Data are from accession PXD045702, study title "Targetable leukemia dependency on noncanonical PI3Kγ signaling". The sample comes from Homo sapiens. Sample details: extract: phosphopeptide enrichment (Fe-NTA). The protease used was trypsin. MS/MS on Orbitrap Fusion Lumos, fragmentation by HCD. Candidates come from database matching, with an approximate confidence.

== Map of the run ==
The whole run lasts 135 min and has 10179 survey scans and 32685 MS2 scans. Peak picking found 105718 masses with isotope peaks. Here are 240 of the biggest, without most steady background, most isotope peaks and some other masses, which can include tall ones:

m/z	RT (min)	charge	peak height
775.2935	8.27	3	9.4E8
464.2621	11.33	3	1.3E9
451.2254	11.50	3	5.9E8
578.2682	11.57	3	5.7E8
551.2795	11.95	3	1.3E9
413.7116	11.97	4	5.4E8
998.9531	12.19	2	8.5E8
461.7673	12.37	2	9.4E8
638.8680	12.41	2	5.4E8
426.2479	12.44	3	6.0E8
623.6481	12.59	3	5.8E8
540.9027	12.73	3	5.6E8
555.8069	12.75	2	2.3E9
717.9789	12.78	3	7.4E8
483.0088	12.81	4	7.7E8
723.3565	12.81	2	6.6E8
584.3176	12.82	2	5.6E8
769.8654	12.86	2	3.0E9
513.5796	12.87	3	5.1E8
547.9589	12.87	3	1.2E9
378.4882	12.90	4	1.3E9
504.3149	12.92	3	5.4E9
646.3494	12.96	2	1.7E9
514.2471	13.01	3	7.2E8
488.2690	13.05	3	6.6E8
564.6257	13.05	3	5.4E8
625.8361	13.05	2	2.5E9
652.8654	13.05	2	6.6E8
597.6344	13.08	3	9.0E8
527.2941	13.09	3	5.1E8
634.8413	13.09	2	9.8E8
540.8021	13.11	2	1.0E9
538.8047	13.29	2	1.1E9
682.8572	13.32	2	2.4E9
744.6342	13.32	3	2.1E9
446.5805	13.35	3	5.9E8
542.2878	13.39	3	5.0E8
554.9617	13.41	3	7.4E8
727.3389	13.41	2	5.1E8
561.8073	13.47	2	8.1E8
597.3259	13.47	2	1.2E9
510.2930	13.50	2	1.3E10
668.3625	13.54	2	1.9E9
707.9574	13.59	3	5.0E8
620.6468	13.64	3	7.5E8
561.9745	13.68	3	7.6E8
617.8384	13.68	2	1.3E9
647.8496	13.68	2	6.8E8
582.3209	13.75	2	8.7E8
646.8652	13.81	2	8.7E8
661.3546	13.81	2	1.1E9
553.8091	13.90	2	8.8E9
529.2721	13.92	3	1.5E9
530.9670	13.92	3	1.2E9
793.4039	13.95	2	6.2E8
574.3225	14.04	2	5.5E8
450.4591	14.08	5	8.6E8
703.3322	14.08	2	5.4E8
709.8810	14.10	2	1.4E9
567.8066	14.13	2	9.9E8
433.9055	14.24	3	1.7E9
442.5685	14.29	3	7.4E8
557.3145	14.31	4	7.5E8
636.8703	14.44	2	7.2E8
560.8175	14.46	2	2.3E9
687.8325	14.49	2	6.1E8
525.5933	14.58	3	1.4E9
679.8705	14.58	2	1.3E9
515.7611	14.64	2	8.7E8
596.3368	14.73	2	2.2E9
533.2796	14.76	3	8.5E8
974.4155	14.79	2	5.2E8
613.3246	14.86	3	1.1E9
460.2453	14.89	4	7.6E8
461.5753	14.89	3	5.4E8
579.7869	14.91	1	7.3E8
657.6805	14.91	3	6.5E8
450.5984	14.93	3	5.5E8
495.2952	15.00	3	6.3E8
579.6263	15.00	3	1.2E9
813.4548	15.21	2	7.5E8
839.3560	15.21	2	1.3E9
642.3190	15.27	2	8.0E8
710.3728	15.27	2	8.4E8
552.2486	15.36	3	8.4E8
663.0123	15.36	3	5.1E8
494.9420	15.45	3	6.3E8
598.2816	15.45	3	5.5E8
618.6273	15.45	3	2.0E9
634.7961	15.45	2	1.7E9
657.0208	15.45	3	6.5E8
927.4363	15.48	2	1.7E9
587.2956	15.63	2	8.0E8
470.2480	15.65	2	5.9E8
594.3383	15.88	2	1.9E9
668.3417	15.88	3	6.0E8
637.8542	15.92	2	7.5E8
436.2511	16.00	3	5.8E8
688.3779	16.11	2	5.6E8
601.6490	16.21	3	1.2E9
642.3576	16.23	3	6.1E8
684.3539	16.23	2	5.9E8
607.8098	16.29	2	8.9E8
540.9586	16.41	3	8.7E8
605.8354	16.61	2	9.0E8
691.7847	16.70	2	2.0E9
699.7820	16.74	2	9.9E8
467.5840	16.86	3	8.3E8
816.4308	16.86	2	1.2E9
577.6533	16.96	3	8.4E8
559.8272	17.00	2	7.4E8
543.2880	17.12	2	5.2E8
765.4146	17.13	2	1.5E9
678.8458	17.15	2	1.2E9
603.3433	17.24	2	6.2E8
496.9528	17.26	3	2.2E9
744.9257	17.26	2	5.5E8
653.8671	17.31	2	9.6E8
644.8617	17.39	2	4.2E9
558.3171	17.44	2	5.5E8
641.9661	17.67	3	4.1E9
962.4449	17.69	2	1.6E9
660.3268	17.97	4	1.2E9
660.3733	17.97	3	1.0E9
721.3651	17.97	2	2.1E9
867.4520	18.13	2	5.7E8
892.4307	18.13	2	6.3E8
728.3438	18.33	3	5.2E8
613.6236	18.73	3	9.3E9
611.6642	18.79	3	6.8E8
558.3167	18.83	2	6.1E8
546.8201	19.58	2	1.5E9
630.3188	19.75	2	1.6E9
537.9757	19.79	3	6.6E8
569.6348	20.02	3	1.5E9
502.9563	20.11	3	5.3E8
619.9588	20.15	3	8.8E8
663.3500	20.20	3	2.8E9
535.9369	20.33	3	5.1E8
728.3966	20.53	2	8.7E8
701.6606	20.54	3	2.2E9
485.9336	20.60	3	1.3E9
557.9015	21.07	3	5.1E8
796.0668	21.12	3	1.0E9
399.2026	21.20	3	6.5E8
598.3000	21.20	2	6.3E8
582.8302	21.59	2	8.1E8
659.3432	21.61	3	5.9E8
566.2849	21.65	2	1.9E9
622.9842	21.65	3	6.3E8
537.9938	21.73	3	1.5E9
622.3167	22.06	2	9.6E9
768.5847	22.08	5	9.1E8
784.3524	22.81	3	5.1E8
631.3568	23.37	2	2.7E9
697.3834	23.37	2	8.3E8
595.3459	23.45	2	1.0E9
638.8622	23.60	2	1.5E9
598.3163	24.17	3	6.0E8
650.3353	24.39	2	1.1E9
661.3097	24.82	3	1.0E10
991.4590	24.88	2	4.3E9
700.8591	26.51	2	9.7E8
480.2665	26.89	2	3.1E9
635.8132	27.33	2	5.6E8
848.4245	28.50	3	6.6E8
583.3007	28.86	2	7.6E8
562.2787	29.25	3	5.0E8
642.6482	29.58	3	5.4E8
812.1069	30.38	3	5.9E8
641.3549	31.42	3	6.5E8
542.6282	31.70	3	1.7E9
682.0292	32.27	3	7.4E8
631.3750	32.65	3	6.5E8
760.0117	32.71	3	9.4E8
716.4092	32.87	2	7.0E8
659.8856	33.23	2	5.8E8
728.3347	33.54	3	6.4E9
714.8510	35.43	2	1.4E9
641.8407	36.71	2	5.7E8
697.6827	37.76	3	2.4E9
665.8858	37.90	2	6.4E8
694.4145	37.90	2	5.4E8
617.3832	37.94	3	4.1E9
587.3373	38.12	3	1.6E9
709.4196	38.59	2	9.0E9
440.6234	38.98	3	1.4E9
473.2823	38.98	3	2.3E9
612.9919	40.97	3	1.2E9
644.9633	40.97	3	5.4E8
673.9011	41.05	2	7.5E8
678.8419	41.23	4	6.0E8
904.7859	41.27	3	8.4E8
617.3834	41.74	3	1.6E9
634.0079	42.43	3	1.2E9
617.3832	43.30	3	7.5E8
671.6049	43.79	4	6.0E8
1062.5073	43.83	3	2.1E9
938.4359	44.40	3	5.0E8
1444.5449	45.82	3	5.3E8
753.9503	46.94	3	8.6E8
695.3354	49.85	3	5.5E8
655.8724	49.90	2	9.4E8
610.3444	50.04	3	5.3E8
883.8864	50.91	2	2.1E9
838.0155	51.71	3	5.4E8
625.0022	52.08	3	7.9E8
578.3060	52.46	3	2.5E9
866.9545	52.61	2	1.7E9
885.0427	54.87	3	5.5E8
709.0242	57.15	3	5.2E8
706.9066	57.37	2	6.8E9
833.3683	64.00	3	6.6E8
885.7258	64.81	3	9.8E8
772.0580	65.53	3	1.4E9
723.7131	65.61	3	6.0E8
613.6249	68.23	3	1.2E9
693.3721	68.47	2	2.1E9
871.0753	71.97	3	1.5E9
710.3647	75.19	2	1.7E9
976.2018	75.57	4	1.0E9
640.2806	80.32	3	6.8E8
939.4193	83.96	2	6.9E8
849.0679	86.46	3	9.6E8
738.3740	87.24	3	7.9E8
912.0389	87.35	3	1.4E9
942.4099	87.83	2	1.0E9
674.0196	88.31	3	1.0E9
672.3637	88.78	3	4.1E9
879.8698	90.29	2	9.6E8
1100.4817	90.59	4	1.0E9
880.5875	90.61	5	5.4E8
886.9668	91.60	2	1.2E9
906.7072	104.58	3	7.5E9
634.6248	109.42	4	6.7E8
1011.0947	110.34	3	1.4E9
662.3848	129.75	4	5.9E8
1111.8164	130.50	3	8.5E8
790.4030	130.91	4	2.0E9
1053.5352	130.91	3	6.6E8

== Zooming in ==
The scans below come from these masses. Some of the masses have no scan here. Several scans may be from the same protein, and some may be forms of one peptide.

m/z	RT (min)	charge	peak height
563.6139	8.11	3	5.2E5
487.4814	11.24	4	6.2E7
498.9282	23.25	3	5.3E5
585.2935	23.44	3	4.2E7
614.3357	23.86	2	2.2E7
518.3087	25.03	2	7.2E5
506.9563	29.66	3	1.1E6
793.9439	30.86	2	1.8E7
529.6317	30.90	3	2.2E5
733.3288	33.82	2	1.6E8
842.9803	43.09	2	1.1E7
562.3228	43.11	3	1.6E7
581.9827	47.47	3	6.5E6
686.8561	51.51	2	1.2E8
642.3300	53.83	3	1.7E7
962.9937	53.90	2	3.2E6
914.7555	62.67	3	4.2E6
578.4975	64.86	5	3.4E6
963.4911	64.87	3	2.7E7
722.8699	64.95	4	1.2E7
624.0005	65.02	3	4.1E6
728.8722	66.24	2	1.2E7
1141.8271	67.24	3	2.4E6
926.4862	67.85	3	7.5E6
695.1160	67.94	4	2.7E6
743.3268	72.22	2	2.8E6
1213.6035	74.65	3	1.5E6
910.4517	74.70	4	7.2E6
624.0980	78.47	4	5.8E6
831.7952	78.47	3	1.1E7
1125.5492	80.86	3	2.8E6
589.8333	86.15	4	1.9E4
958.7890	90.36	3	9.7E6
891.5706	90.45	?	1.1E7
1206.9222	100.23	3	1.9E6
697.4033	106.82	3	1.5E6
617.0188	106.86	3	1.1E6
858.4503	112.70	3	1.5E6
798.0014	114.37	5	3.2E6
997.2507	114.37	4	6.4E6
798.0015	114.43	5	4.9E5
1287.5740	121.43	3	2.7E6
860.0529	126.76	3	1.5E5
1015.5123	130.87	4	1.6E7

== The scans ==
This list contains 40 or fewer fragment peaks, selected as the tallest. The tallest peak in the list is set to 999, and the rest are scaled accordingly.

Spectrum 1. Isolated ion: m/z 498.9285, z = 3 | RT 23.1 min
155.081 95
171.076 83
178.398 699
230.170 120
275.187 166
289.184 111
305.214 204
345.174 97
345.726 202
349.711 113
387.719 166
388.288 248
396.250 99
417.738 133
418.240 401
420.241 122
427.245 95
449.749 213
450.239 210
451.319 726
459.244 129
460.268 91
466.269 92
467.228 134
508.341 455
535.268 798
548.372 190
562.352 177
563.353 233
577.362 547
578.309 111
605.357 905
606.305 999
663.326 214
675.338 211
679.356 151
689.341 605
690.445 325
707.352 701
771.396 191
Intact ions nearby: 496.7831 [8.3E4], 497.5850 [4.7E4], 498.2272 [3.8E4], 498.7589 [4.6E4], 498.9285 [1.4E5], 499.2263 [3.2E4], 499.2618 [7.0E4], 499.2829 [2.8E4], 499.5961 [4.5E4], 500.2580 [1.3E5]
Peptide matches:
1. [TMTpro]-DDATLS[Phospho]GK[TMTpro] | 99%
Protein: 28 kDa heat- and acid-stable phosphoprotein (PDAP1, Q13442)
Interpreted peaks: y3-H3PO4(2+) at 289.184; whole tag at 305.214; y4-H3PO4(2+) at 345.726; y5-H3PO4(2+) at 396.250; b1 at 420.241; y1 at 451.319; prec-H3PO4(3+) at 466.269; y2 at 508.341; b2 at 535.268; y3-H3PO4 at 577.362; a3 at 578.309; b3 at 606.305; y3 at 675.338; a4 at 679.356; b4-H2O at 689.341; y4-H3PO4 at 690.445; b4 at 707.352; y4-NH3 at 771.396

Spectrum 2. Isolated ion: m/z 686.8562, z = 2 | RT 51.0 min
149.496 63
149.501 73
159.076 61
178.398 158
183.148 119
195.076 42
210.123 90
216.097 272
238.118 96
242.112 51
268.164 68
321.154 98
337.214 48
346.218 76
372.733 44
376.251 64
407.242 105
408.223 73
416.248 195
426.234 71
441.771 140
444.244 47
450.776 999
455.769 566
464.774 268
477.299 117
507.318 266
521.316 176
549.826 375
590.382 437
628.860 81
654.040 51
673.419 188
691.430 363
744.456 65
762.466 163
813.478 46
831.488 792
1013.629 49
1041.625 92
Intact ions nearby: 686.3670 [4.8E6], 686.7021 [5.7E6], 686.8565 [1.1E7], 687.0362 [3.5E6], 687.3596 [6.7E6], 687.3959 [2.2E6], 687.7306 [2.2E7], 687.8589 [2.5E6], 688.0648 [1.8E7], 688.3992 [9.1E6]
Peptide matches:
1. [TMTpro]-ATLTAS[Phospho]PLGAS | 99%
Protein: Chromatin assembly factor 1 subunit A (CHAF1A, Q13111)
Interpreted peaks: y2-H2O at 159.076; y3-H2O at 216.097; internal PLG at 268.164; b1 at 376.251; y5-H2O at 426.234; y5 at 444.244; b2 at 477.299; b3 at 590.382; b4-H2O at 673.419; b4 at 691.430; b5-H2O at 744.456; b5 at 762.466; b6-H3PO4 at 831.488; b8-H3PO4 at 1041.625

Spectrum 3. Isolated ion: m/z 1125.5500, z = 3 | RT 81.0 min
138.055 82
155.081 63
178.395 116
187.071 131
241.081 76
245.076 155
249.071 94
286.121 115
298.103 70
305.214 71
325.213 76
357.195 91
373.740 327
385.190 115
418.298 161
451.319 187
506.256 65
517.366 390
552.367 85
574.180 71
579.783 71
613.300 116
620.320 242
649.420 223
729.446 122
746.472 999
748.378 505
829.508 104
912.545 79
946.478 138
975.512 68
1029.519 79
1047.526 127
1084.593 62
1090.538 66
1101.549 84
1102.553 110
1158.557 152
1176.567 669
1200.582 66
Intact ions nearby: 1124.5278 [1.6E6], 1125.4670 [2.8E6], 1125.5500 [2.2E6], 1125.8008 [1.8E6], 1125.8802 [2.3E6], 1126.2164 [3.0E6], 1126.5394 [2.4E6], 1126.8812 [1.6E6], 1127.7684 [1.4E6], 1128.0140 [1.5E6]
Peptide matches:
1. [TMTpro]-EADQPTTEPGMVLDSVEAGDTT[Phospho]PPTK[TMTpro] | 85%
2. [TMTpro]-EADQPTTEPGMVLDSVEAGDT[Phospho]TPPTK[TMTpro] | 5%
The fragments leave the site open.
Protein: Phosphatase and actin regulator 4 (PHACTR4, Q8IZ21)
Interpreted peaks, assuming the first: internal PG at 155.081; internal AD at 187.071; internal PGM at 286.121; whole tag at 305.214; y3(2+) at 325.213; y4(2+) at 373.740; internal PGMV at 385.190; y1 at 451.319; y6-NH3(2+) at 506.256; y2 at 552.367; internal PGMVLD at 613.300; b3 at 620.320; y3 at 649.420; y4-NH3 at 729.446; y4 at 746.472; b4 at 748.378; y5-H3PO4 at 829.508; b6 at 946.478; b7-H2O at 1029.519; b7 at 1047.526; b8-H2O at 1158.557; b8 at 1176.567; y8 at 1200.582

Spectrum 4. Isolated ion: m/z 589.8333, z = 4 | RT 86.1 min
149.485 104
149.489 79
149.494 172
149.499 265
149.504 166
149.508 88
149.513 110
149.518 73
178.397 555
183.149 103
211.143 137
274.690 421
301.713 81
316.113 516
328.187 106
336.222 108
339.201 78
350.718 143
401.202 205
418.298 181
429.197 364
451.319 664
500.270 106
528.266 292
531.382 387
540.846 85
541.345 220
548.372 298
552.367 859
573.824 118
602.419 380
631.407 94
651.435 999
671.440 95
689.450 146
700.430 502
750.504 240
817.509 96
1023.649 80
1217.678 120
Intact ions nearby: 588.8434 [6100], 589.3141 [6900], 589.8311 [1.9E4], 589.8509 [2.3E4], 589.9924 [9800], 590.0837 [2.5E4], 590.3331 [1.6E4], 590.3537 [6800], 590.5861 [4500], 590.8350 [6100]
Peptide matches:
1. [TMTpro]-LLASQGSQGAPLLST[Phospho]PK[TMTpro] | 75%
2. [TMTpro]-LLASQGSQGAPLLS[Phospho]TPK[TMTpro] | 20%
The fragments leave the site open.
Protein: Kinesin-like protein KIF22 (KIF22, Q14807)
Interpreted peaks, assuming the first: y2(2+) at 274.690; internal GAPL at 339.201; b1 at 418.298; y1 at 451.319; b2 at 531.382; y2 at 548.372; b3 at 602.419; y3-H3PO4 at 631.407; b4-H2O at 671.440; b4 at 689.450; b5 at 817.509; b10 at 1217.678

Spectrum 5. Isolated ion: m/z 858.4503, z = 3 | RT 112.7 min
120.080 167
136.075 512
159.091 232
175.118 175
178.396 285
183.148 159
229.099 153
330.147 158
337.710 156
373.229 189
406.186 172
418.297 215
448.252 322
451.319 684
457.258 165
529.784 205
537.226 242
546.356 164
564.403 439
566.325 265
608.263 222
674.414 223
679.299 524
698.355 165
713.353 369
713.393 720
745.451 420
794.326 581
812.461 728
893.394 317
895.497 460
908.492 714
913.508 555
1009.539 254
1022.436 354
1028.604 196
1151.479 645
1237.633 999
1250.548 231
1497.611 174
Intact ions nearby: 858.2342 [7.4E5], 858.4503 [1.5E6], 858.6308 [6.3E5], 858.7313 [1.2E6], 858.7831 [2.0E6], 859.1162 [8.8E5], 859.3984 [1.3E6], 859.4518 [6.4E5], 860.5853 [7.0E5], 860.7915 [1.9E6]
Peptide matches:
1. [TMTpro]-IQQALTS[Phospho]PLPMTPILEGSHR | 60%
2. [TMTpro]-IQQALT[Phospho]SPLPMTPILEGSHR | 30%
The fragments leave the site open.
Protein: Phosphatase and actin regulator 4 (PHACTR4, Q8IZ21)
Interpreted peaks, assuming the first: y1 at 175.118; internal PMT at 330.147; b1 at 418.297; b2 at 546.356; b3 at 674.414; y6 at 698.355; b4 at 745.451; y8 at 908.492; y9 at 1009.539; b7-H3PO4 at 1028.604; y11 at 1237.633

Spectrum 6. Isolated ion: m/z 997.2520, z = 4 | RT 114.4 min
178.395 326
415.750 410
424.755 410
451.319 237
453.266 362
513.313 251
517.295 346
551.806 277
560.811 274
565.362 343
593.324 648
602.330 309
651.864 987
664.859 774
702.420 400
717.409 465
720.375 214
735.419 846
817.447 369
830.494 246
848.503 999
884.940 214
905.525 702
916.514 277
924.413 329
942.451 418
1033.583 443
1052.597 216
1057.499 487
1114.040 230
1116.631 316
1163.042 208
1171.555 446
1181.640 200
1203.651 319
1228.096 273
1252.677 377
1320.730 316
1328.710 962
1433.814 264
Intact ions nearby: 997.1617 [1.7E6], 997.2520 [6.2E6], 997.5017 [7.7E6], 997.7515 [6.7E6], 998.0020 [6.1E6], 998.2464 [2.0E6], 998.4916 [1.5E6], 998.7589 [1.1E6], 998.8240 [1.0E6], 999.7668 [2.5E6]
Peptide matches:
1. [TMTpro]-IETSIGQSTVIIDLTEDS[Phospho]NEQPDSLVDHNK[TMTpro] | 98%
Protein: Chromatin assembly factor 1 subunit A (CHAF1A, Q13111)
Interpreted peaks: y1 at 451.319; y2 at 565.362; y9(2+) at 664.859; y3 at 702.420; b4-H2O at 717.409; y10-NH3(2+) at 720.375; b4 at 735.419; y4 at 817.447; b5-H2O at 830.494; b5 at 848.503; y13-H3PO4(2+) at 884.940; b6 at 905.525; y5 at 916.514; y14-H3PO4(2+) at 942.451; b7 at 1033.583; y16-H3PO4(2+) at 1057.499; y17-H3PO4(2+) at 1114.040; y7 at 1116.631; y18-H3PO4(2+) at 1171.555; b9-H2O at 1203.651; y19-H3PO4(2+) at 1228.096; b10 at 1320.730; y9 at 1328.710; b11 at 1433.814

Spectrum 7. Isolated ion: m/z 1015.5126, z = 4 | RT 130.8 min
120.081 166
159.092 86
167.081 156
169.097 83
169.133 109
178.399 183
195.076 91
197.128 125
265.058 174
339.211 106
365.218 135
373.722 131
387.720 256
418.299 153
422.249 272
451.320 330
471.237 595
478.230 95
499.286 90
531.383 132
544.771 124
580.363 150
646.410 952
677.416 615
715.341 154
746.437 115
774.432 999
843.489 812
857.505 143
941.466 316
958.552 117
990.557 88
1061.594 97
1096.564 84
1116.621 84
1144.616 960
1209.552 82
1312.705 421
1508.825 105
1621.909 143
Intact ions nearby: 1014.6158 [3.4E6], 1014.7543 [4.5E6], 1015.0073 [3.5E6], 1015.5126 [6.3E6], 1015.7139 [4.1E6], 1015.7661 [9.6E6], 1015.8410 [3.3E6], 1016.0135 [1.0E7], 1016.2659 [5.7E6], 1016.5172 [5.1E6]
Peptide matches:
1. [TMTpro]-ILDPNTGEPAPVLSS[Phospho]PPPADVSTFLAFPS[Phospho]PEK[TMTpro] | 65%
2. [TMTpro]-ILDPNTGEPAPVLSSPPPADVS[Phospho]TFLAFPS[Phospho]PEK[TMTpro] | 15%
3. [TMTpro]-ILDPNTGEPAPVLS[Phospho]SPPPADVSTFLAFPS[Phospho]PEK[TMTpro] | 10%
4. [TMTpro]-ILDPNTGEPAPVLSSPPPADVST[Phospho]FLAFPS[Phospho]PEK[TMTpro] | 5%
The fragments leave the site open.
Protein: Ran GTPase-activating protein 1 (RANGAP1, P46060)
Interpreted peaks, assuming the first: imm. F at 120.081; internal PA at 169.097; internal PV-CO at 169.133; internal PV at 197.128; internal S[Phospho]P at 265.058; y3(2+) at 339.211; internal PAPV at 365.218; y4-H3PO4(2+) at 373.722; b1 at 418.299; y5-H3PO4(2+) at 422.249; y1 at 451.320; y5(2+) at 471.237; internal PPPAD at 478.230; b2 at 531.383; y6(2+) at 544.771; y2 at 580.363; b3 at 646.410; y3 at 677.416; y4-H3PO4 at 746.437; y5-H3PO4 at 843.489; b5 at 857.505; y5 at 941.466; b6 at 958.552; y6-H3PO4 at 990.557; y7-H3PO4 at 1061.594; a8 at 1116.621; b8 at 1144.616; b10 at 1312.705; b12 at 1508.825; b13 at 1621.909

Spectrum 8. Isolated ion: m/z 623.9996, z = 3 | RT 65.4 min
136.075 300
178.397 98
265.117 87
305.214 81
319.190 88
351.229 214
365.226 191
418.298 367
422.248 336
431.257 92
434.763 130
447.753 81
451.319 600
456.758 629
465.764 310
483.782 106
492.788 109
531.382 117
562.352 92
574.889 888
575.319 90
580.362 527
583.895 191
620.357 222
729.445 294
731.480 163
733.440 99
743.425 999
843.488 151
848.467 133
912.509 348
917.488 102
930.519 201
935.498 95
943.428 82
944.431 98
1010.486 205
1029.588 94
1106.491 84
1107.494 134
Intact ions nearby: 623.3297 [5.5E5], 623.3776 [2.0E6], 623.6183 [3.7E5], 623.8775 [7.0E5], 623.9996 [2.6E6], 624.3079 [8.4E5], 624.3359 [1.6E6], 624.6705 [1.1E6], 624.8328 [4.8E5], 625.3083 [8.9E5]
Peptide matches:
1. [TMTpro]-LIS[Phospho]ENSVYEK[TMTpro] | 99%
Protein: Chromatin assembly factor 1 subunit A (CHAF1A, Q13111)
Interpreted peaks: imm. Y at 136.075; whole tag at 305.214; b1 at 418.298; y1 at 451.319; b2 at 531.382; y2-H2O at 562.352; y2 at 580.362; b4-H3PO4 at 729.445; y3 at 743.425; b5-H3PO4 at 843.488; b6-H3PO4 at 930.519; prec(2+) at 935.498; b6-H2O at 1010.486; b7-H3PO4 at 1029.588

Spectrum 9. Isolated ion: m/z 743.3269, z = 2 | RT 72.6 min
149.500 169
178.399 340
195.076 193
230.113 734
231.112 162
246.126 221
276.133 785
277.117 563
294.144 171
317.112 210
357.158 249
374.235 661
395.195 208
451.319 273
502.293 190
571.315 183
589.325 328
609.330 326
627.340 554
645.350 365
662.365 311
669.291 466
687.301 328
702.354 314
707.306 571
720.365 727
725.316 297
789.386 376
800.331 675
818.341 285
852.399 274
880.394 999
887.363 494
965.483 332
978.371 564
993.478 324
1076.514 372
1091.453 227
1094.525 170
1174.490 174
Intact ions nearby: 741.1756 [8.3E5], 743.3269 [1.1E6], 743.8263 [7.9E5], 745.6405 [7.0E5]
Peptide matches:
1. [TMTpro]-S[Phospho]AGSMC[Carbamidomethyl]ITQF | 99%
Protein: Chromatin assembly factor 1 subunit A (CHAF1A, Q13111)
Interpreted peaks: internal TQ at 230.113; y2-H2O at 276.133; y2-NH3 at 277.117; y2 at 294.144; y3 at 395.195; b3-H3PO4 at 502.293; b4-H3PO4 at 589.325; b4-H2O at 669.291; b4 at 687.301; b5-H3PO4 at 720.365; b5-H2O at 800.331; b5 at 818.341; b6-H3PO4 at 880.394; b6 at 978.371; b7-H3PO4 at 993.478; b7 at 1091.453; b8-H3PO4 at 1094.525; b8-H2O at 1174.490

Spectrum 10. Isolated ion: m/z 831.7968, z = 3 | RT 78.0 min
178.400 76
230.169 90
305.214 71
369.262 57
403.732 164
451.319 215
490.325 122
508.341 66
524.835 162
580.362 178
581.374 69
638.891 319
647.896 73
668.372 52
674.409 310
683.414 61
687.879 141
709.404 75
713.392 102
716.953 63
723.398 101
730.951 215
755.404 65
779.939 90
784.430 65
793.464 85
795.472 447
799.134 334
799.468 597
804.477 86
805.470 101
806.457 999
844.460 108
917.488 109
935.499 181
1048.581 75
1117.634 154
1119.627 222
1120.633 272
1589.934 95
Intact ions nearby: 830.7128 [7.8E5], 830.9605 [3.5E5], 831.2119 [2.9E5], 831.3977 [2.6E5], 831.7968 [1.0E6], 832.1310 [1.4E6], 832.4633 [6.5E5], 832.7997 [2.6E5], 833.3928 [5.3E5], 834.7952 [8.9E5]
Peptide matches:
1. [TMTpro]-K[TMTpro]LES[Phospho]LDALEPEEK[TMTpro] | 99%
Protein: Kinesin-like protein KIF22 (KIF22, Q14807)
Interpreted peaks: whole tag at 305.214; b1(2+) at 369.262; y4(2+) at 403.732; y1 at 451.319; b3(2+) at 490.325; b4-H3PO4(2+) at 524.835; y2 at 580.362; b5-H3PO4(2+) at 581.374; b6-H3PO4(2+) at 638.891; b7-H3PO4(2+) at 674.409; b6(2+) at 687.879; y3 at 709.404; b7(2+) at 723.398; b8-H3PO4(2+) at 730.951; b8(2+) at 779.939; b9-H3PO4(2+) at 795.472; prec-H3PO4(3+) at 799.134; prec-H3PO4(3+)+i at 799.468; y4 at 806.457; b9(2+) at 844.460; y5-H2O at 917.488; y5 at 935.499; y6 at 1048.581; y7 at 1119.627; y7+i at 1120.633; b9-H3PO4 at 1589.934

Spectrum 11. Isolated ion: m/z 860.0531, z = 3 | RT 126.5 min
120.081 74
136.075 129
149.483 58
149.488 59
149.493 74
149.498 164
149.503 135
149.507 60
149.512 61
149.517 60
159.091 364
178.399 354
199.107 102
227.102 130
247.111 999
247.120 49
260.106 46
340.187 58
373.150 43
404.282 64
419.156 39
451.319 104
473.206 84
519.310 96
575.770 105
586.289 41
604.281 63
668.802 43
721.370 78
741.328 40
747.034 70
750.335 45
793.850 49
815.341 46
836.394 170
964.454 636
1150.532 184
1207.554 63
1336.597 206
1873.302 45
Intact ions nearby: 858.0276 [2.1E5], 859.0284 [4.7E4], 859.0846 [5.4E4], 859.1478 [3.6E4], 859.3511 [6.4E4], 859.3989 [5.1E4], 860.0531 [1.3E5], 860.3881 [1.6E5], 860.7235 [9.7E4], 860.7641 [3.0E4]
Peptide matches:
1. [TMTpro]-VDSDDQWGEYSC[Carbamidomethyl]VFLPEPM | 99%
Protein: Basigin (BSG, P35613)
Interpreted peaks: imm. F at 120.081; imm. Y at 136.075; imm. W at 159.091; internal PE-CO at 199.107; internal PE at 227.102; y2 at 247.111; internal C[Carbamidomethyl]V at 260.106; internal LPE at 340.187; internal WGE at 373.150; b1 at 404.282; y4 at 473.206; b2 at 519.310; y5 at 586.289; b4 at 721.370; b5 at 836.394; b6 at 964.454; b7 at 1150.532; b8 at 1207.554; b9 at 1336.597

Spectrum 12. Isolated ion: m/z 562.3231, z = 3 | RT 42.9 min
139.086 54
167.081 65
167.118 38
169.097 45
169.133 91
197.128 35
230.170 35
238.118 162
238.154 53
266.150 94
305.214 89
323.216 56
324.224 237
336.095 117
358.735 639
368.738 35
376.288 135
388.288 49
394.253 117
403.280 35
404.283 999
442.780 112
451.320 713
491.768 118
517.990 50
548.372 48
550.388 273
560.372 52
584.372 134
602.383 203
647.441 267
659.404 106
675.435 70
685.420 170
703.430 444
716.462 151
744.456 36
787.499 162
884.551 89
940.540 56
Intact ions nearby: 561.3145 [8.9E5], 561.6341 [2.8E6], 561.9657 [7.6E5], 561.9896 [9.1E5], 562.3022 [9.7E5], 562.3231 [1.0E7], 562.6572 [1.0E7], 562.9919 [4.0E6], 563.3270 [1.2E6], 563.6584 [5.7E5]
Peptide matches:
1. [TMTpro]-VPTTPAS[Phospho]PVK[TMTpro] | 99%
Protein: Protein Jade-1 (JADE1, Q6IE81)
Interpreted peaks: internal PA at 169.097; internal PV-CO at 169.133; internal PV at 197.128; whole tag at 305.214; y3(2+) at 324.224; internal PAS[Phospho] at 336.095; y4-H3PO4(2+) at 358.735; a1 at 376.288; y5-H3PO4(2+) at 394.253; b1 at 404.283; y6-H3PO4(2+) at 442.780; y1 at 451.320; y6(2+) at 491.768; y2 at 550.388; b3-H2O at 584.372; b3 at 602.383; y3 at 647.441; a4 at 675.435; b4-H2O at 685.420; b4 at 703.430; y4-H3PO4 at 716.462; y5-H3PO4 at 787.499; y6-H3PO4 at 884.551; b7-H3PO4 at 940.540

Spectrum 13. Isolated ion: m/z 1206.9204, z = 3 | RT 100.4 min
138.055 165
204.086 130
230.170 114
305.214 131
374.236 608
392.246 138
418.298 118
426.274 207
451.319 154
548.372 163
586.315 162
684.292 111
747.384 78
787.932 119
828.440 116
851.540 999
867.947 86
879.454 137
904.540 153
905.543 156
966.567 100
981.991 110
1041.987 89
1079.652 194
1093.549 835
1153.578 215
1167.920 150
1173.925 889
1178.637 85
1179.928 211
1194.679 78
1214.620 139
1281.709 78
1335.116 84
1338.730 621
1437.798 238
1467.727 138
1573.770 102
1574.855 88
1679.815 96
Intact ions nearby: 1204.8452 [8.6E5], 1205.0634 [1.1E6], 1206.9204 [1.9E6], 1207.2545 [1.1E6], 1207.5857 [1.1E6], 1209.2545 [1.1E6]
Peptide matches:
1. [TMTpro]-S[Phospho]PDLEASLDTLENNC[Carbamidomethyl]HVGSDIDFRPK[TMTpro] at M+1 | 99%
Protein: Chromatin assembly factor 1 subunit A (CHAF1A, Q13111)
Interpreted peaks: whole tag at 305.214; y4(2+) at 426.274; y1 at 451.319; y2 at 548.372; b3-H3PO4 at 586.315; b3 at 684.292; y11(2+) at 787.932; b5-H3PO4 at 828.440; y4 at 851.540; y12(2+) at 867.947; y5 at 966.567; y14(2+) at 981.991; b16-H3PO4(2+) at 1041.987; y6 at 1079.652; y17(2+) at 1153.578; prec-H3PO4(3+) at 1173.925; y7 at 1194.679; b9-H3PO4 at 1214.620; y8 at 1281.709; b22-H3PO4(2+) at 1335.116; y9 at 1338.730; y10 at 1437.798; y23(2+) at 1467.727; y25(2+) at 1573.770; y11 at 1574.855

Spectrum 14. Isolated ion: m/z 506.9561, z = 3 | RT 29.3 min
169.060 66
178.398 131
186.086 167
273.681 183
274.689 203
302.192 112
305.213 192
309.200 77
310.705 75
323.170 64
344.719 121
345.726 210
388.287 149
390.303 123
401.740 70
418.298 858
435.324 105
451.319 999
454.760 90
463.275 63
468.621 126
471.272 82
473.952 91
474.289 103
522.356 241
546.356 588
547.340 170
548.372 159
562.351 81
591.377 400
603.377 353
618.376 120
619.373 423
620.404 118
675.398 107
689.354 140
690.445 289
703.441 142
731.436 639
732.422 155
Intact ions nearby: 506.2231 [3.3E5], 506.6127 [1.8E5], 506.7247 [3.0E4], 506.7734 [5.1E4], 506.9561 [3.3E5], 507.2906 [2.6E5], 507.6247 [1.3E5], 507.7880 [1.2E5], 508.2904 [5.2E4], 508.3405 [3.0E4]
Peptide matches:
1. [TMTpro]-LQGQVS[Phospho]AK[TMTpro] | 99%
Protein: Kinesin-like protein KIF20A (KIF20A, O95235)
Interpreted peaks: internal QG at 186.086; whole tag at 305.213; y4-H3PO4(2+) at 345.726; a1 at 390.303; b1 at 418.298; y1 at 451.319; y2 at 522.356; b2 at 546.356; y3-H3PO4 at 591.377; b3 at 603.377; y3 at 689.354; y4-H3PO4 at 690.445; a4 at 703.441; b4 at 731.436

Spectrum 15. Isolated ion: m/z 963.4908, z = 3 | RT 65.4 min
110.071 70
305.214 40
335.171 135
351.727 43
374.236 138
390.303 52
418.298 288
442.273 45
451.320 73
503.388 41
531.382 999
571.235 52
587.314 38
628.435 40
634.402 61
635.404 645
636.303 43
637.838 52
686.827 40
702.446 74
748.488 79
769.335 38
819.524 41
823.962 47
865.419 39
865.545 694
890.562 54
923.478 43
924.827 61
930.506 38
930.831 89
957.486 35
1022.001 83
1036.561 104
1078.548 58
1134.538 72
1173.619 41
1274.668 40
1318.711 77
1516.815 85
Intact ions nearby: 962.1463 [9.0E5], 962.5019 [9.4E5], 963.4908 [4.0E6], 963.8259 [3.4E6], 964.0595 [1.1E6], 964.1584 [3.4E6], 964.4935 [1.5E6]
Peptide matches:
1. [TMTpro]-S[Phospho]PSTTYLHTPTPSEDAAIPSK[TMTpro] | 95%
Protein: Chromatin assembly factor 1 subunit A (CHAF1A, Q13111)
Interpreted peaks: imm. H at 110.071; whole tag at 305.214; y1 at 451.320; internal PSEDAA at 571.235; b8-H3PO4(2+) at 587.314; y3 at 635.404; b8(2+) at 636.303; b9-H3PO4(2+) at 637.838; b9(2+) at 686.827; y4 at 748.488; y5 at 819.524; y6 at 890.562; b6-H3PO4 at 923.478; prec-H3PO4(3+) at 930.831; prec-H2O(3+) at 957.486; b17-H3PO4(2+) at 1022.001; b7-H3PO4 at 1036.561; b18-H3PO4(2+) at 1078.548; b7 at 1134.538; b8-H3PO4 at 1173.619; b9-H3PO4 at 1274.668; y10 at 1318.711; y12 at 1516.815

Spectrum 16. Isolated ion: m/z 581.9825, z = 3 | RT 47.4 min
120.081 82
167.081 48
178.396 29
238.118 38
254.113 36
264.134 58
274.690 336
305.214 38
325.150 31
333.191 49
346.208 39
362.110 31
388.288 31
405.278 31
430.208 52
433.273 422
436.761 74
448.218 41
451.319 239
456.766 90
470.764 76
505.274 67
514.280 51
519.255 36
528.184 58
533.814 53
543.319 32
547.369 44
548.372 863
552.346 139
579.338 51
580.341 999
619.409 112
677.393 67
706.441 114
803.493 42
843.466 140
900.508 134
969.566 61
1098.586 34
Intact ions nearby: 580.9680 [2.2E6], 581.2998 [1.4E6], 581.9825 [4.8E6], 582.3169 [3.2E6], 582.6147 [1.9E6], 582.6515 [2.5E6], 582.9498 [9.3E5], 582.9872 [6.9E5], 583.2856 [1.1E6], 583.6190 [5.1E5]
Peptide matches:
1. [TMTpro]-QFPPS[Phospho]PSAPK[TMTpro] | 99%
Protein: Peroxisomal membrane protein PEX14 (PEX14, O75381)
Interpreted peaks: imm. F at 120.081; y2(2+) at 274.690; whole tag at 305.214; internal PPS[Phospho] at 362.110; a1 at 405.278; b1 at 433.273; y6-H3PO4(2+) at 436.761; y1 at 451.319; y8-H3PO4(2+) at 533.814; y2 at 548.372; a2 at 552.346; b2 at 580.341; y3 at 619.409; b3 at 677.393; y4 at 706.441; y5 at 803.493; b5-H3PO4 at 843.466; y7-H3PO4 at 969.566; b8-H3PO4 at 1098.586

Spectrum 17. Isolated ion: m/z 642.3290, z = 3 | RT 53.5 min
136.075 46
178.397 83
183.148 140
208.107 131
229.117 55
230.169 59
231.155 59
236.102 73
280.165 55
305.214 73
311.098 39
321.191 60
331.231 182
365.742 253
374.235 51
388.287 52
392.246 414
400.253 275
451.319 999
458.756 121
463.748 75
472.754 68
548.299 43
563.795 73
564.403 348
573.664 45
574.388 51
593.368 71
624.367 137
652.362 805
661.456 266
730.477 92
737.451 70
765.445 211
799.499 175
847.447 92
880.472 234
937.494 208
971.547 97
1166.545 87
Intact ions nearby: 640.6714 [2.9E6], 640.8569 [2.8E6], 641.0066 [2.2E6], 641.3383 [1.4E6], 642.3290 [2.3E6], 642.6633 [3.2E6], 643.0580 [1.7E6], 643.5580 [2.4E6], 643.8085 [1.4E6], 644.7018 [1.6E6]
Peptide matches:
1. [TMTpro]-SPYIDGC[Carbamidomethyl]S[Phospho]PIK[TMTpro] | 99%
Protein: Protein aurora borealis (BORA, Q6PGQ7)
Interpreted peaks: imm. Y at 136.075; internal ID at 229.117; whole tag at 305.214; y3(2+) at 331.231; y4-H3PO4(2+) at 365.742; b1 at 392.246; y1 at 451.319; y2 at 564.403; a3 at 624.367; b3 at 652.362; y3 at 661.456; y4-H3PO4 at 730.477; a4 at 737.451; b4 at 765.445; b5 at 880.472; b6 at 937.494; b8-H3PO4 at 1166.545

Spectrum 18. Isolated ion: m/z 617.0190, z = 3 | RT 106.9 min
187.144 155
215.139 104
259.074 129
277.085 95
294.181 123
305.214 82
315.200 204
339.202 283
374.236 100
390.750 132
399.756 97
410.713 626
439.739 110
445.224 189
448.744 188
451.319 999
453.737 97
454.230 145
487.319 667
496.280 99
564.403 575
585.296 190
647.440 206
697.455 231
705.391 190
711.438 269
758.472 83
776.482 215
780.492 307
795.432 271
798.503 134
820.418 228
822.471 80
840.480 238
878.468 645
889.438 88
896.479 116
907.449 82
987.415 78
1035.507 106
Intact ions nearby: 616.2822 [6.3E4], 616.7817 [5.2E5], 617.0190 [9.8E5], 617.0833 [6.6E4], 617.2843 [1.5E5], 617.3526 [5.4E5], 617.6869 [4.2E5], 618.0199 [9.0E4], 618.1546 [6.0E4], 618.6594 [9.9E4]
Peptide matches:
1. [TMTpro]-S[Phospho]LPITIEM[Oxidation]LK[TMTpro] | 99%
Protein: Phosphatase and actin regulator 4 (PHACTR4, Q8IZ21)
Interpreted peaks: internal IT-CO at 187.144; internal IT at 215.139; internal EM[Oxidation]-H2O at 259.074; internal EM[Oxidation] at 277.085; whole tag at 305.214; y1 at 451.319; b2-H3PO4 at 487.319; y2 at 564.403; b2 at 585.296; y3-CH4SO at 647.440; b4-H3PO4 at 697.455; y3 at 711.438; y4-CH4SO at 776.482; b4 at 795.432; b5-H3PO4 at 798.503; y4-H2O at 822.471; y4 at 840.480; b5-H2O at 878.468; b5 at 896.479

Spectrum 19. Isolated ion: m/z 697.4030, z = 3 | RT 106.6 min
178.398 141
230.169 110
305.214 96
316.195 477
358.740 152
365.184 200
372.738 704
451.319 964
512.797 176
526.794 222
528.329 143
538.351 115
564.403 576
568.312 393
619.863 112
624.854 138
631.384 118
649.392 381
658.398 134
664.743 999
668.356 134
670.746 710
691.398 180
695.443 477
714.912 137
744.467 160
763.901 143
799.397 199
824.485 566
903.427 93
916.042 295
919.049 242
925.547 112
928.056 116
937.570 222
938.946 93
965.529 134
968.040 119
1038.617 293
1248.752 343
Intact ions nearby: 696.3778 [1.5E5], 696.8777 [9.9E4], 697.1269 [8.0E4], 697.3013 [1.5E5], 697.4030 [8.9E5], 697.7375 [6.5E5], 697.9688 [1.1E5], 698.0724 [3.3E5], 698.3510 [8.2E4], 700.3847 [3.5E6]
Peptide matches:
1. [TMTpro]-TRS[Phospho]LPITIEMLK[TMTpro] | 80%
2. [TMTpro]-T[Phospho]RSLPITIEMLK[TMTpro] | 15%
The fragments leave the site open.
Protein: Phosphatase and actin regulator 4 (PHACTR4, Q8IZ21)
Interpreted peaks, assuming the first: whole tag at 305.214; b3-H3PO4(2+) at 316.195; b3(2+) at 365.184; b4-H3PO4(2+) at 372.738; y1 at 451.319; b6(2+) at 526.794; b7-H3PO4(2+) at 528.329; y2 at 564.403; b7-H2O(2+) at 568.312; b8-H2O(2+) at 624.854; b3-H3PO4 at 631.384; b9-H3PO4(2+) at 649.392; prec-H3PO4(3+) at 664.743; prec-H2O(3+) at 691.398; y3 at 695.443; b10-H3PO4(2+) at 714.912; b4-H3PO4 at 744.467; b10(2+) at 763.901; y4 at 824.485; y5 at 937.570; y6 at 1038.617; y8 at 1248.752

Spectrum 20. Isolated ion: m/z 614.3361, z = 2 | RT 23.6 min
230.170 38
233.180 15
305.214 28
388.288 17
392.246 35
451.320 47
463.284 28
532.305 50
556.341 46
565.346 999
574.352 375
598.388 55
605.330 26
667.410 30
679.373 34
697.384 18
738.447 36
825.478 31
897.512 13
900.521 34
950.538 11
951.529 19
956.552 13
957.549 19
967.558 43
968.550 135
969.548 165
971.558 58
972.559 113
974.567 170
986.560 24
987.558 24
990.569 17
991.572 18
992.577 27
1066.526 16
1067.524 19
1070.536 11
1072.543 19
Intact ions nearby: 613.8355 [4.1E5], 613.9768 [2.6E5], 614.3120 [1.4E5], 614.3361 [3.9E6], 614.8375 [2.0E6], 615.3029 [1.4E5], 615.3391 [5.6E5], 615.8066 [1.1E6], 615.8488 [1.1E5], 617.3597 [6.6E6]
Peptide matches: no confident match

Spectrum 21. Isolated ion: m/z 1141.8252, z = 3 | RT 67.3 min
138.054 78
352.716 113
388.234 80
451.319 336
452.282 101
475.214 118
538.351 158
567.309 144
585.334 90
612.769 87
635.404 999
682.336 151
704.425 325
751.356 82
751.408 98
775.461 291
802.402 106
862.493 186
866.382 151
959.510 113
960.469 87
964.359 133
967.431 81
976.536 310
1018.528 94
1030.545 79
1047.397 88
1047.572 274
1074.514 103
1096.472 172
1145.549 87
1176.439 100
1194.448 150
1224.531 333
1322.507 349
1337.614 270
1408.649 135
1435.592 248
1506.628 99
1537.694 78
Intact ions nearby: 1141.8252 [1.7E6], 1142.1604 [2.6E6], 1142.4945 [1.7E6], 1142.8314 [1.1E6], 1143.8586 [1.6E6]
Peptide matches:
1. [TMTpro]-FDDS[Phospho]DTEQIAEEGDDNLANSAS[Phospho]PSK[TMTpro] | 99%
Protein: 1-phosphatidylinositol 3-phosphate 5-kinase (PIKFYVE, Q9Y2I7)
Interpreted peaks: y4-H3PO4(2+) at 352.716; y5-H3PO4(2+) at 388.234; y1 at 451.319; b1 at 452.282; y2 at 538.351; b2 at 567.309; y3 at 635.404; b3 at 682.336; y4-H3PO4 at 704.425; b4-H3PO4 at 751.356; y5-H3PO4 at 775.461; y4 at 802.402; y6-H3PO4 at 862.493; b5-H3PO4 at 866.382; y6 at 960.469; b5 at 964.359; b6-H3PO4 at 967.431; y7-H3PO4 at 976.536; b6-H2O at 1047.397; y8-H3PO4 at 1047.572; y7 at 1074.514; b7-H3PO4 at 1096.472; y8 at 1145.549; b7-H2O at 1176.439; b7 at 1194.448; b8-H3PO4 at 1224.531; b8 at 1322.507; b9-H3PO4 at 1337.614; b10-H3PO4 at 1408.649; b9 at 1435.592; b10 at 1506.628; b11-H3PO4 at 1537.694

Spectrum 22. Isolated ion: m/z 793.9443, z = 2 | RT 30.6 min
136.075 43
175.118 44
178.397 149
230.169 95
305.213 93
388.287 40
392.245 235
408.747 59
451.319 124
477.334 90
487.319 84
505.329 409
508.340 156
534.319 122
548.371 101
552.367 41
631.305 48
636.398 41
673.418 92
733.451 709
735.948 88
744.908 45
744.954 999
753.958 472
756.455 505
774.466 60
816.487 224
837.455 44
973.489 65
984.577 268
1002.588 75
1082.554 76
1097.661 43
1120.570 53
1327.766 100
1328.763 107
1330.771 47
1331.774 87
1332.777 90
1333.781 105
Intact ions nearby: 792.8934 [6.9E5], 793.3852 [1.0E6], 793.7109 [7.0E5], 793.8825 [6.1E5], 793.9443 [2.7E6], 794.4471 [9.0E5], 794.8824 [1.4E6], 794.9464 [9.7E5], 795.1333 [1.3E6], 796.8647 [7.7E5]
Peptide matches:
1. [TMTpro]-SLPAT[Phospho]PQGK[TMTpro] | 99%
Protein: Chromatin assembly factor 1 subunit A (CHAF1A, Q13111)
Interpreted peaks: whole tag at 305.213; b1 at 392.245; y5-H3PO4(2+) at 408.747; y1 at 451.319; a2 at 477.334; b2-H2O at 487.319; b2 at 505.329; y2 at 508.340; y3 at 636.398; b4 at 673.418; y4 at 733.451; prec-H3PO4(2+) at 744.954; b5-H3PO4 at 756.455; y5-H3PO4 at 816.487; y7-H3PO4 at 984.577; y7 at 1082.554; y8-H3PO4 at 1097.661

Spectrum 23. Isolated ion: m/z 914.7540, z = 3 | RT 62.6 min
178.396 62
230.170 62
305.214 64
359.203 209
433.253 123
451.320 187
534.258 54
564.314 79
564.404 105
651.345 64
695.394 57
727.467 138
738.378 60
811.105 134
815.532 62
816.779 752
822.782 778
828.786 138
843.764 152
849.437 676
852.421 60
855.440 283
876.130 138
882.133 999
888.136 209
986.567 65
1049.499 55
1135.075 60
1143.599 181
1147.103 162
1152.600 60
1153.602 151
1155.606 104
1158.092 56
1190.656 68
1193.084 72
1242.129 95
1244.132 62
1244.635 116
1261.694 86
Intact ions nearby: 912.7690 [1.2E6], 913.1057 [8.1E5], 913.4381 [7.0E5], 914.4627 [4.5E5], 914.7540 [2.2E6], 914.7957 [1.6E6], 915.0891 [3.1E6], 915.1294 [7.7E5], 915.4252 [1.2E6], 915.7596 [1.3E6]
Peptide matches:
1. [TMTpro]-S[Phospho]RS[Phospho]RS[Phospho]PHEAGFC[Carbamidomethyl]VYLK[TMTpro] | 85%
Protein: RNA-binding protein 12 (RBM12, Q9NTZ6)
Interpreted peaks: whole tag at 305.214; y1 at 451.320; y2 at 564.404; y3 at 727.467; y5 at 986.567; y7 at 1190.656; y8 at 1261.694

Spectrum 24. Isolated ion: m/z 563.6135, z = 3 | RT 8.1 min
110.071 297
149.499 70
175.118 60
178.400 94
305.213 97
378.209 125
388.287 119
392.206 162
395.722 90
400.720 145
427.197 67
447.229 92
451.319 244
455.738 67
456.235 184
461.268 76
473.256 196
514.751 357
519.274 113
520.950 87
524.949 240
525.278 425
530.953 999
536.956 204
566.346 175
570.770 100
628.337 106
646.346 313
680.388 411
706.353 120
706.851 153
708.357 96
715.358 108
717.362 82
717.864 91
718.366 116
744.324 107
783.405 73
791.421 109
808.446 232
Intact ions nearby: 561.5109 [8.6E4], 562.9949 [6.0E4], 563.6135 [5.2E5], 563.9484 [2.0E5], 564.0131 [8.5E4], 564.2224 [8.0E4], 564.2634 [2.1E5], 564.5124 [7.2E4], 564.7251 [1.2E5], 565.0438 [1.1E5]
Peptide matches:
1. [TMTpro]-S[Phospho]SGQHQNDK[TMTpro] | 75%
2. [TMTpro]-SS[Phospho]GQHQNDK[TMTpro] | 25%
The fragments leave the site open.
Protein: Basigin (BSG, P35613)
Interpreted peaks, assuming the first: imm. H at 110.071; whole tag at 305.213; b5-H3PO4(2+) at 392.206; y4-H2O(2+) at 395.722; y1 at 451.319; b6-H3PO4(2+) at 456.235; b2-H3PO4 at 461.268; y5(2+) at 473.256; prec-H3PO4(3+) at 530.953; y2 at 566.346; b8-H3PO4(2+) at 570.770; b4-H3PO4 at 646.346; y3 at 680.388; b4 at 744.324; b5-H3PO4 at 783.405; y4-NH3 at 791.421; y4 at 808.446

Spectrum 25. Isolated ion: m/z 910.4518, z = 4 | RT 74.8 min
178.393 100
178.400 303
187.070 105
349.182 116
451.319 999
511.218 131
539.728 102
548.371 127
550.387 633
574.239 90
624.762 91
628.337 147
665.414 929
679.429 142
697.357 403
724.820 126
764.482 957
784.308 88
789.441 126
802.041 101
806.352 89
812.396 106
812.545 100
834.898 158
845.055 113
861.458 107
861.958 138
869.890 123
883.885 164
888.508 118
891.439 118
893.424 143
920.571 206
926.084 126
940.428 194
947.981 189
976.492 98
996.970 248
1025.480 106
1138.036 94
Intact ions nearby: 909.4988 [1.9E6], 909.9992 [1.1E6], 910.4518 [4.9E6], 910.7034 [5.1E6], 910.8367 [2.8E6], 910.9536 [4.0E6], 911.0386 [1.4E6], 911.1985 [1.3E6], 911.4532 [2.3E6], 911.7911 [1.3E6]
Peptide matches:
1. [TMTpro]-EGHS[Phospho]PEGSTVTYHLLGPQEEGEGVVDVK[TMTpro] | 99%
Protein: Peroxisomal membrane protein PEX14 (PEX14, O75381)
Interpreted peaks: internal EG at 187.070; b4-H3PO4(2+) at 349.182; y1 at 451.319; b6(2+) at 511.218; b7(2+) at 539.728; y2 at 550.387; b8-H2O(2+) at 574.239; b9-H2O(2+) at 624.762; b3 at 628.337; y3 at 665.414; b4-H3PO4 at 697.357; b11-H2O(2+) at 724.820; y4 at 764.482; b19(3+) at 802.041; b12-H2O(2+) at 806.352; b13-H3PO4(2+) at 834.898; b20(3+) at 845.055; b13(2+) at 883.885; b14-H3PO4(2+) at 891.439; y6 at 920.571; b23(3+) at 926.084; b14(2+) at 940.428; b15-H3PO4(2+) at 947.981; b16-H3PO4(2+) at 976.492; b15(2+) at 996.970; b16(2+) at 1025.480; b18(2+) at 1138.036

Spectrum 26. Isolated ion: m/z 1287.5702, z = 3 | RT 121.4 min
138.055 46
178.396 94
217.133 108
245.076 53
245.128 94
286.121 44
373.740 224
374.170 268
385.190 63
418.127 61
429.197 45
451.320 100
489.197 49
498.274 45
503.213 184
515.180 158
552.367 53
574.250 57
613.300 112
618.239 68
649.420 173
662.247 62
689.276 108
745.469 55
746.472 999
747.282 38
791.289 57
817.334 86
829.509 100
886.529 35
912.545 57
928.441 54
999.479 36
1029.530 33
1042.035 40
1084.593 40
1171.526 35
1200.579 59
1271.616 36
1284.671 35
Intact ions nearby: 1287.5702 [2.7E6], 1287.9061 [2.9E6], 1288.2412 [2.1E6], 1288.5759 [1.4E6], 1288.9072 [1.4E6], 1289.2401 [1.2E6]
Compared with scan 3, this peptide measures about 486.06 Da heavier. Recurring here: that scan's y1, y2, y3, y4, y4(2+) and y8.
Peptide matches:
1. [Acetyl]-MEDPFEEADQPTTEPGMVLDSVEAGDTT[Phospho]PPTK[TMTpro] | 85%
Protein: Phosphatase and actin regulator 4 (PHACTR4, Q8IZ21)
Interpreted peaks: internal PF-CO at 217.133; internal ED at 245.076; internal PF at 245.128; internal PGM at 286.121; y4(2+) at 373.740; internal PFE at 374.170; internal PGMV at 385.190; b3 at 418.127; internal PTTE at 429.197; y1 at 451.320; internal EDPF at 489.197; internal PGMVL at 498.274; internal PFEE at 503.213; b4 at 515.180; y2 at 552.367; internal PFEEA at 574.250; internal PGMVLD at 613.300; y3 at 649.420; b5 at 662.247; internal PFEEAD at 689.276; y4 at 746.472; b6 at 791.289; y5-H3PO4 at 829.509; y8 at 1200.579; y9 at 1271.616

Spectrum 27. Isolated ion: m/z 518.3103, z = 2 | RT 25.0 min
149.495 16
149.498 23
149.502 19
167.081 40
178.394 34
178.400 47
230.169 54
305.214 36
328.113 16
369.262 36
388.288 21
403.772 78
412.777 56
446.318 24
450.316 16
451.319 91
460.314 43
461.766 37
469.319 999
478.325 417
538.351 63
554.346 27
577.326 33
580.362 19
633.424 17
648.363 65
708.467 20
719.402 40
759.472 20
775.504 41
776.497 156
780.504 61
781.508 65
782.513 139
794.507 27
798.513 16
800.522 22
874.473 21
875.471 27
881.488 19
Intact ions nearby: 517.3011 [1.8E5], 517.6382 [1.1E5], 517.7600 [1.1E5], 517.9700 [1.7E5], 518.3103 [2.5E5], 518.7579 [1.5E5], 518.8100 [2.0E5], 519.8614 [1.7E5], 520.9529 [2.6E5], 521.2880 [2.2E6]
Peptide matches: no confident match

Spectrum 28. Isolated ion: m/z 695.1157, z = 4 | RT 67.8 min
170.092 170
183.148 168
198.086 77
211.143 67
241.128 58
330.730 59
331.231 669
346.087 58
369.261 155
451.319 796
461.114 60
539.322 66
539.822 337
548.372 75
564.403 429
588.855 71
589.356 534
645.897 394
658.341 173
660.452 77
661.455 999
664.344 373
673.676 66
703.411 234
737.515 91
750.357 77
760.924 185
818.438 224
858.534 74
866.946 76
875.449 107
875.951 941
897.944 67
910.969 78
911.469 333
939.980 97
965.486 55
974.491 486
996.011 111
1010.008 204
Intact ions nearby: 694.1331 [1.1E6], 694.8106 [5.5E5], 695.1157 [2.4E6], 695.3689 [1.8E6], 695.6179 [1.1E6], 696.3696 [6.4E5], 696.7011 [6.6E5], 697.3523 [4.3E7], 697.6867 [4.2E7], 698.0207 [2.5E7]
Peptide matches:
1. [TMTpro]-K[TMTpro]PEDVLDDDDAGS[Phospho]APLK[TMTpro] | 99%
Protein: Basigin (BSG, P35613)
Interpreted peaks: internal PL-CO at 183.148; internal PL at 211.143; y3(2+) at 331.231; internal DDD at 346.087; b1(2+) at 369.261; y1 at 451.319; internal DDDD at 461.114; b4(2+) at 539.822; y2 at 564.403; b5(2+) at 589.356; b6(2+) at 645.897; y3 at 661.455; b7(2+) at 703.411; b1 at 737.515; b8(2+) at 760.924; b9(2+) at 818.438; y6-H3PO4 at 858.534; b10-H2O(2+) at 866.946; b10(2+) at 875.951; b11(2+) at 911.469; b12(2+) at 939.980; b13-H3PO4(2+) at 974.491; b14-H3PO4(2+) at 1010.008

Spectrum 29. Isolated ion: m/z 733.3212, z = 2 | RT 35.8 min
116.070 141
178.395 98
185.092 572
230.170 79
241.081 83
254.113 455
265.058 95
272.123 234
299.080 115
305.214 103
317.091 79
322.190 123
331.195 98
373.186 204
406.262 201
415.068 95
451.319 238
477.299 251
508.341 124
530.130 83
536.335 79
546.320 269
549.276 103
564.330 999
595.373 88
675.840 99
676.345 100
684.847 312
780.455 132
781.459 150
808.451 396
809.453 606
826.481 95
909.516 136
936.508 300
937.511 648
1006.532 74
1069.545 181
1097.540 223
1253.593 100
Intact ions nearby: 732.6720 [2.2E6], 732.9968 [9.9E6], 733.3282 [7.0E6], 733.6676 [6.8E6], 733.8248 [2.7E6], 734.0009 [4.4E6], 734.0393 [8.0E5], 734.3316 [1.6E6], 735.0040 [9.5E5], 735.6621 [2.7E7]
Peptide matches:
1. [TMTpro]-TASPFQC[Carbamidomethyl]SS[Phospho]P | 95%
Protein: Protein aurora borealis (BORA, Q6PGQ7)
Interpreted peaks: y1 at 116.070; y2-H3PO4 at 185.092; y2-H2O at 265.058; y3-H3PO4 at 272.123; whole tag at 305.214; internal PFQ at 373.186; b1 at 406.262; internal C[Carbamidomethyl]SS[Phospho] at 415.068; b2 at 477.299; y4 at 530.130; a3 at 536.335; b3-H2O at 546.320; b3 at 564.330; a5 at 780.455; b5 at 808.451; b6 at 936.508

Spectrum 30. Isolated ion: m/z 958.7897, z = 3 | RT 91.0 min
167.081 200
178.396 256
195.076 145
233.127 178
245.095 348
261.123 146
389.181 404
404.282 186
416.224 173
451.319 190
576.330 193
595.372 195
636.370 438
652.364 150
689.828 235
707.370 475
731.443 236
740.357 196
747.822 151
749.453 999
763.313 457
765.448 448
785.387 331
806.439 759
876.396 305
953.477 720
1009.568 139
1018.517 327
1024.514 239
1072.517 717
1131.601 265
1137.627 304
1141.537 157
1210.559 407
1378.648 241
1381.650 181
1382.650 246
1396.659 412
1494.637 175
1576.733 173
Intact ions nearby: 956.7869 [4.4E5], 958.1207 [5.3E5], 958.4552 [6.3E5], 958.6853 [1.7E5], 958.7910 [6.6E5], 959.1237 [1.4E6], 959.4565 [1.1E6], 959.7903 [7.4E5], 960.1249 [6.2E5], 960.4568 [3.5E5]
Peptide matches:
1. [TMTpro]-AAEMVPDLPS[Phospho]PPMEAPAPASNPSGR at M+1 | 90%
Protein: TOM1-like protein 2 (TOM1L2, Q6ZVM7)
Interpreted peaks: y4 at 416.224; b3 at 576.330; b4 at 707.370; y8 at 785.387; b5 at 806.439; y10 at 953.477; b7 at 1018.517; y11 at 1024.514; b8 at 1131.601; y14 at 1381.650; y14+i at 1382.650

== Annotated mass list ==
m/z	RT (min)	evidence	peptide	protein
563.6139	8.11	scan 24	[TMTpro]-S[Phospho]SGQHQNDK[TMTpro] (site uncertain)	BSG
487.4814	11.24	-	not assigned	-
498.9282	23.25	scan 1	[TMTpro]-DDATLS[Phospho]GK[TMTpro]	PDAP1
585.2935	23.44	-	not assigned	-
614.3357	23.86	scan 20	not assigned	-
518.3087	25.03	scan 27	not assigned	-
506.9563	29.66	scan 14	[TMTpro]-LQGQVS[Phospho]AK[TMTpro]	KIF20A
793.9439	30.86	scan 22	[TMTpro]-SLPAT[Phospho]PQGK[TMTpro]	CHAF1A
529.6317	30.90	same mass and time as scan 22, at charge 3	[TMTpro]-SLPAT[Phospho]PQGK[TMTpro]	CHAF1A
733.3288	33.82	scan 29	[TMTpro]-TASPFQC[Carbamidomethyl]SS[Phospho]P	BORA
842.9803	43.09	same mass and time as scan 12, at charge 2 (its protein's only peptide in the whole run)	[TMTpro]-VPTTPAS[Phospho]PVK[TMTpro]	JADE1 (rests on one peptide)
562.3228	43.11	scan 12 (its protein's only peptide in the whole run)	[TMTpro]-VPTTPAS[Phospho]PVK[TMTpro]	JADE1 (rests on one peptide)
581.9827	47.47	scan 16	[TMTpro]-QFPPS[Phospho]PSAPK[TMTpro]	PEX14
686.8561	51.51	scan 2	[TMTpro]-ATLTAS[Phospho]PLGAS	CHAF1A
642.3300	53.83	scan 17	[TMTpro]-SPYIDGC[Carbamidomethyl]S[Phospho]PIK[TMTpro]	BORA
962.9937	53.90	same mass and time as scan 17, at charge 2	[TMTpro]-SPYIDGC[Carbamidomethyl]S[Phospho]PIK[TMTpro]	BORA
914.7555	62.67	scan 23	[TMTpro]-S[Phospho]RS[Phospho]RS[Phospho]PHEAGFC[Carbamidomethyl]VYLK[TMTpro]	RBM12
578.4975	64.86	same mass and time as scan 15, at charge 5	[TMTpro]-S[Phospho]PSTTYLHTPTPSEDAAIPSK[TMTpro]	CHAF1A
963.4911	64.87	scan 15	[TMTpro]-S[Phospho]PSTTYLHTPTPSEDAAIPSK[TMTpro]	CHAF1A
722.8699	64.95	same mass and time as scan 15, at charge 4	[TMTpro]-S[Phospho]PSTTYLHTPTPSEDAAIPSK[TMTpro]	CHAF1A
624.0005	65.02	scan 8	[TMTpro]-LIS[Phospho]ENSVYEK[TMTpro]	CHAF1A
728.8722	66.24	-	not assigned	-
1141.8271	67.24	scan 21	[TMTpro]-FDDS[Phospho]DTEQIAEEGDDNLANSAS[Phospho]PSK[TMTpro]	PIKFYVE
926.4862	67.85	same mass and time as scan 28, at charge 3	[TMTpro]-K[TMTpro]PEDVLDDDDAGS[Phospho]APLK[TMTpro]	BSG
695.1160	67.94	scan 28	[TMTpro]-K[TMTpro]PEDVLDDDDAGS[Phospho]APLK[TMTpro]	BSG
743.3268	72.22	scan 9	[TMTpro]-S[Phospho]AGSMC[Carbamidomethyl]ITQF	CHAF1A
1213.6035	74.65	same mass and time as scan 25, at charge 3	[TMTpro]-EGHS[Phospho]PEGSTVTYHLLGPQEEGEGVVDVK[TMTpro]	PEX14
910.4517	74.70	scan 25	[TMTpro]-EGHS[Phospho]PEGSTVTYHLLGPQEEGEGVVDVK[TMTpro]	PEX14
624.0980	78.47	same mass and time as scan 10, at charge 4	[TMTpro]-K[TMTpro]LES[Phospho]LDALEPEEK[TMTpro]	KIF22
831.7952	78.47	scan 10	[TMTpro]-K[TMTpro]LES[Phospho]LDALEPEEK[TMTpro]	KIF22
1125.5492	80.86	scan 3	[TMTpro]-EADQPTTEPGMVLDSVEAGDTT[Phospho]PPTK[TMTpro] (site uncertain)	PHACTR4
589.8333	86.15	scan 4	[TMTpro]-LLASQGSQGAPLLST[Phospho]PK[TMTpro] (site uncertain)	KIF22
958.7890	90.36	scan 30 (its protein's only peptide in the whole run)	[TMTpro]-AAEMVPDLPS[Phospho]PPMEAPAPASNPSGR at M+1	TOM1L2 (rests on one peptide)
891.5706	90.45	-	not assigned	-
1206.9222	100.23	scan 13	[TMTpro]-S[Phospho]PDLEASLDTLENNC[Carbamidomethyl]HVGSDIDFRPK[TMTpro] at M+1	CHAF1A
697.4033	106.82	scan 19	[TMTpro]-TRS[Phospho]LPITIEMLK[TMTpro] (site uncertain)	PHACTR4
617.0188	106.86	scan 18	[TMTpro]-S[Phospho]LPITIEM[Oxidation]LK[TMTpro]	PHACTR4
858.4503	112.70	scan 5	[TMTpro]-IQQALTS[Phospho]PLPMTPILEGSHR (site uncertain)	PHACTR4
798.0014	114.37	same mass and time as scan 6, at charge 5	[TMTpro]-IETSIGQSTVIIDLTEDS[Phospho]NEQPDSLVDHNK[TMTpro]	CHAF1A
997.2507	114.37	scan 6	[TMTpro]-IETSIGQSTVIIDLTEDS[Phospho]NEQPDSLVDHNK[TMTpro]	CHAF1A
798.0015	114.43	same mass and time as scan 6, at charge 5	[TMTpro]-IETSIGQSTVIIDLTEDS[Phospho]NEQPDSLVDHNK[TMTpro]	CHAF1A
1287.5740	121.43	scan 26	[Acetyl]-MEDPFEEADQPTTEPGMVLDSVEAGDTT[Phospho]PPTK[TMTpro]	PHACTR4
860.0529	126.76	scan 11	[TMTpro]-VDSDDQWGEYSC[Carbamidomethyl]VFLPEPM	BSG
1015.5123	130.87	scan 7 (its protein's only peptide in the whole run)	[TMTpro]-ILDPNTGEPAPVLSS[Phospho]PPPADVSTFLAFPS[Phospho]PEK[TMTpro] (site uncertain)	RANGAP1 (rests on one peptide)

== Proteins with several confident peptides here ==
- Scans 2, 6, 8, 9, 13, 15 and 22: 7 peptides of Chromatin assembly factor 1 subunit A (CHAF1A, Q13111). These scans cover residues 65-90, 106-135, 255-263, 775-795, 801-810, 873-882 and 946-956 of its 956 residues.
- Scans 3, 5, 18, 19 and 26: 5 peptides of Phosphatase and actin regulator 4 (PHACTR4, Q8IZ21). These scans cover residues 1-32, 421-440 and 462-473 of its 702 residues.
- Scans 4 and 10: 2 peptides of Kinesin-like protein KIF22 (KIF22, Q14807). These scans cover residues 449-465 and 559-571 of its 665 residues.
- Scans 11, 24 and 28: 3 peptides of Basigin (BSG, P35613). These scans cover residues 192-210 and 350-375 of its 385 residues.
- Scans 16 and 25: 2 peptides of Peroxisomal membrane protein PEX14 (PEX14, O75381). These scans cover residues 228-237 and 279-306 of its 377 residues.
- Scans 17 and 29: 2 peptides of Protein aurora borealis (BORA, Q6PGQ7). These scans cover residues 318-328 and 550-559 of its 559 residues.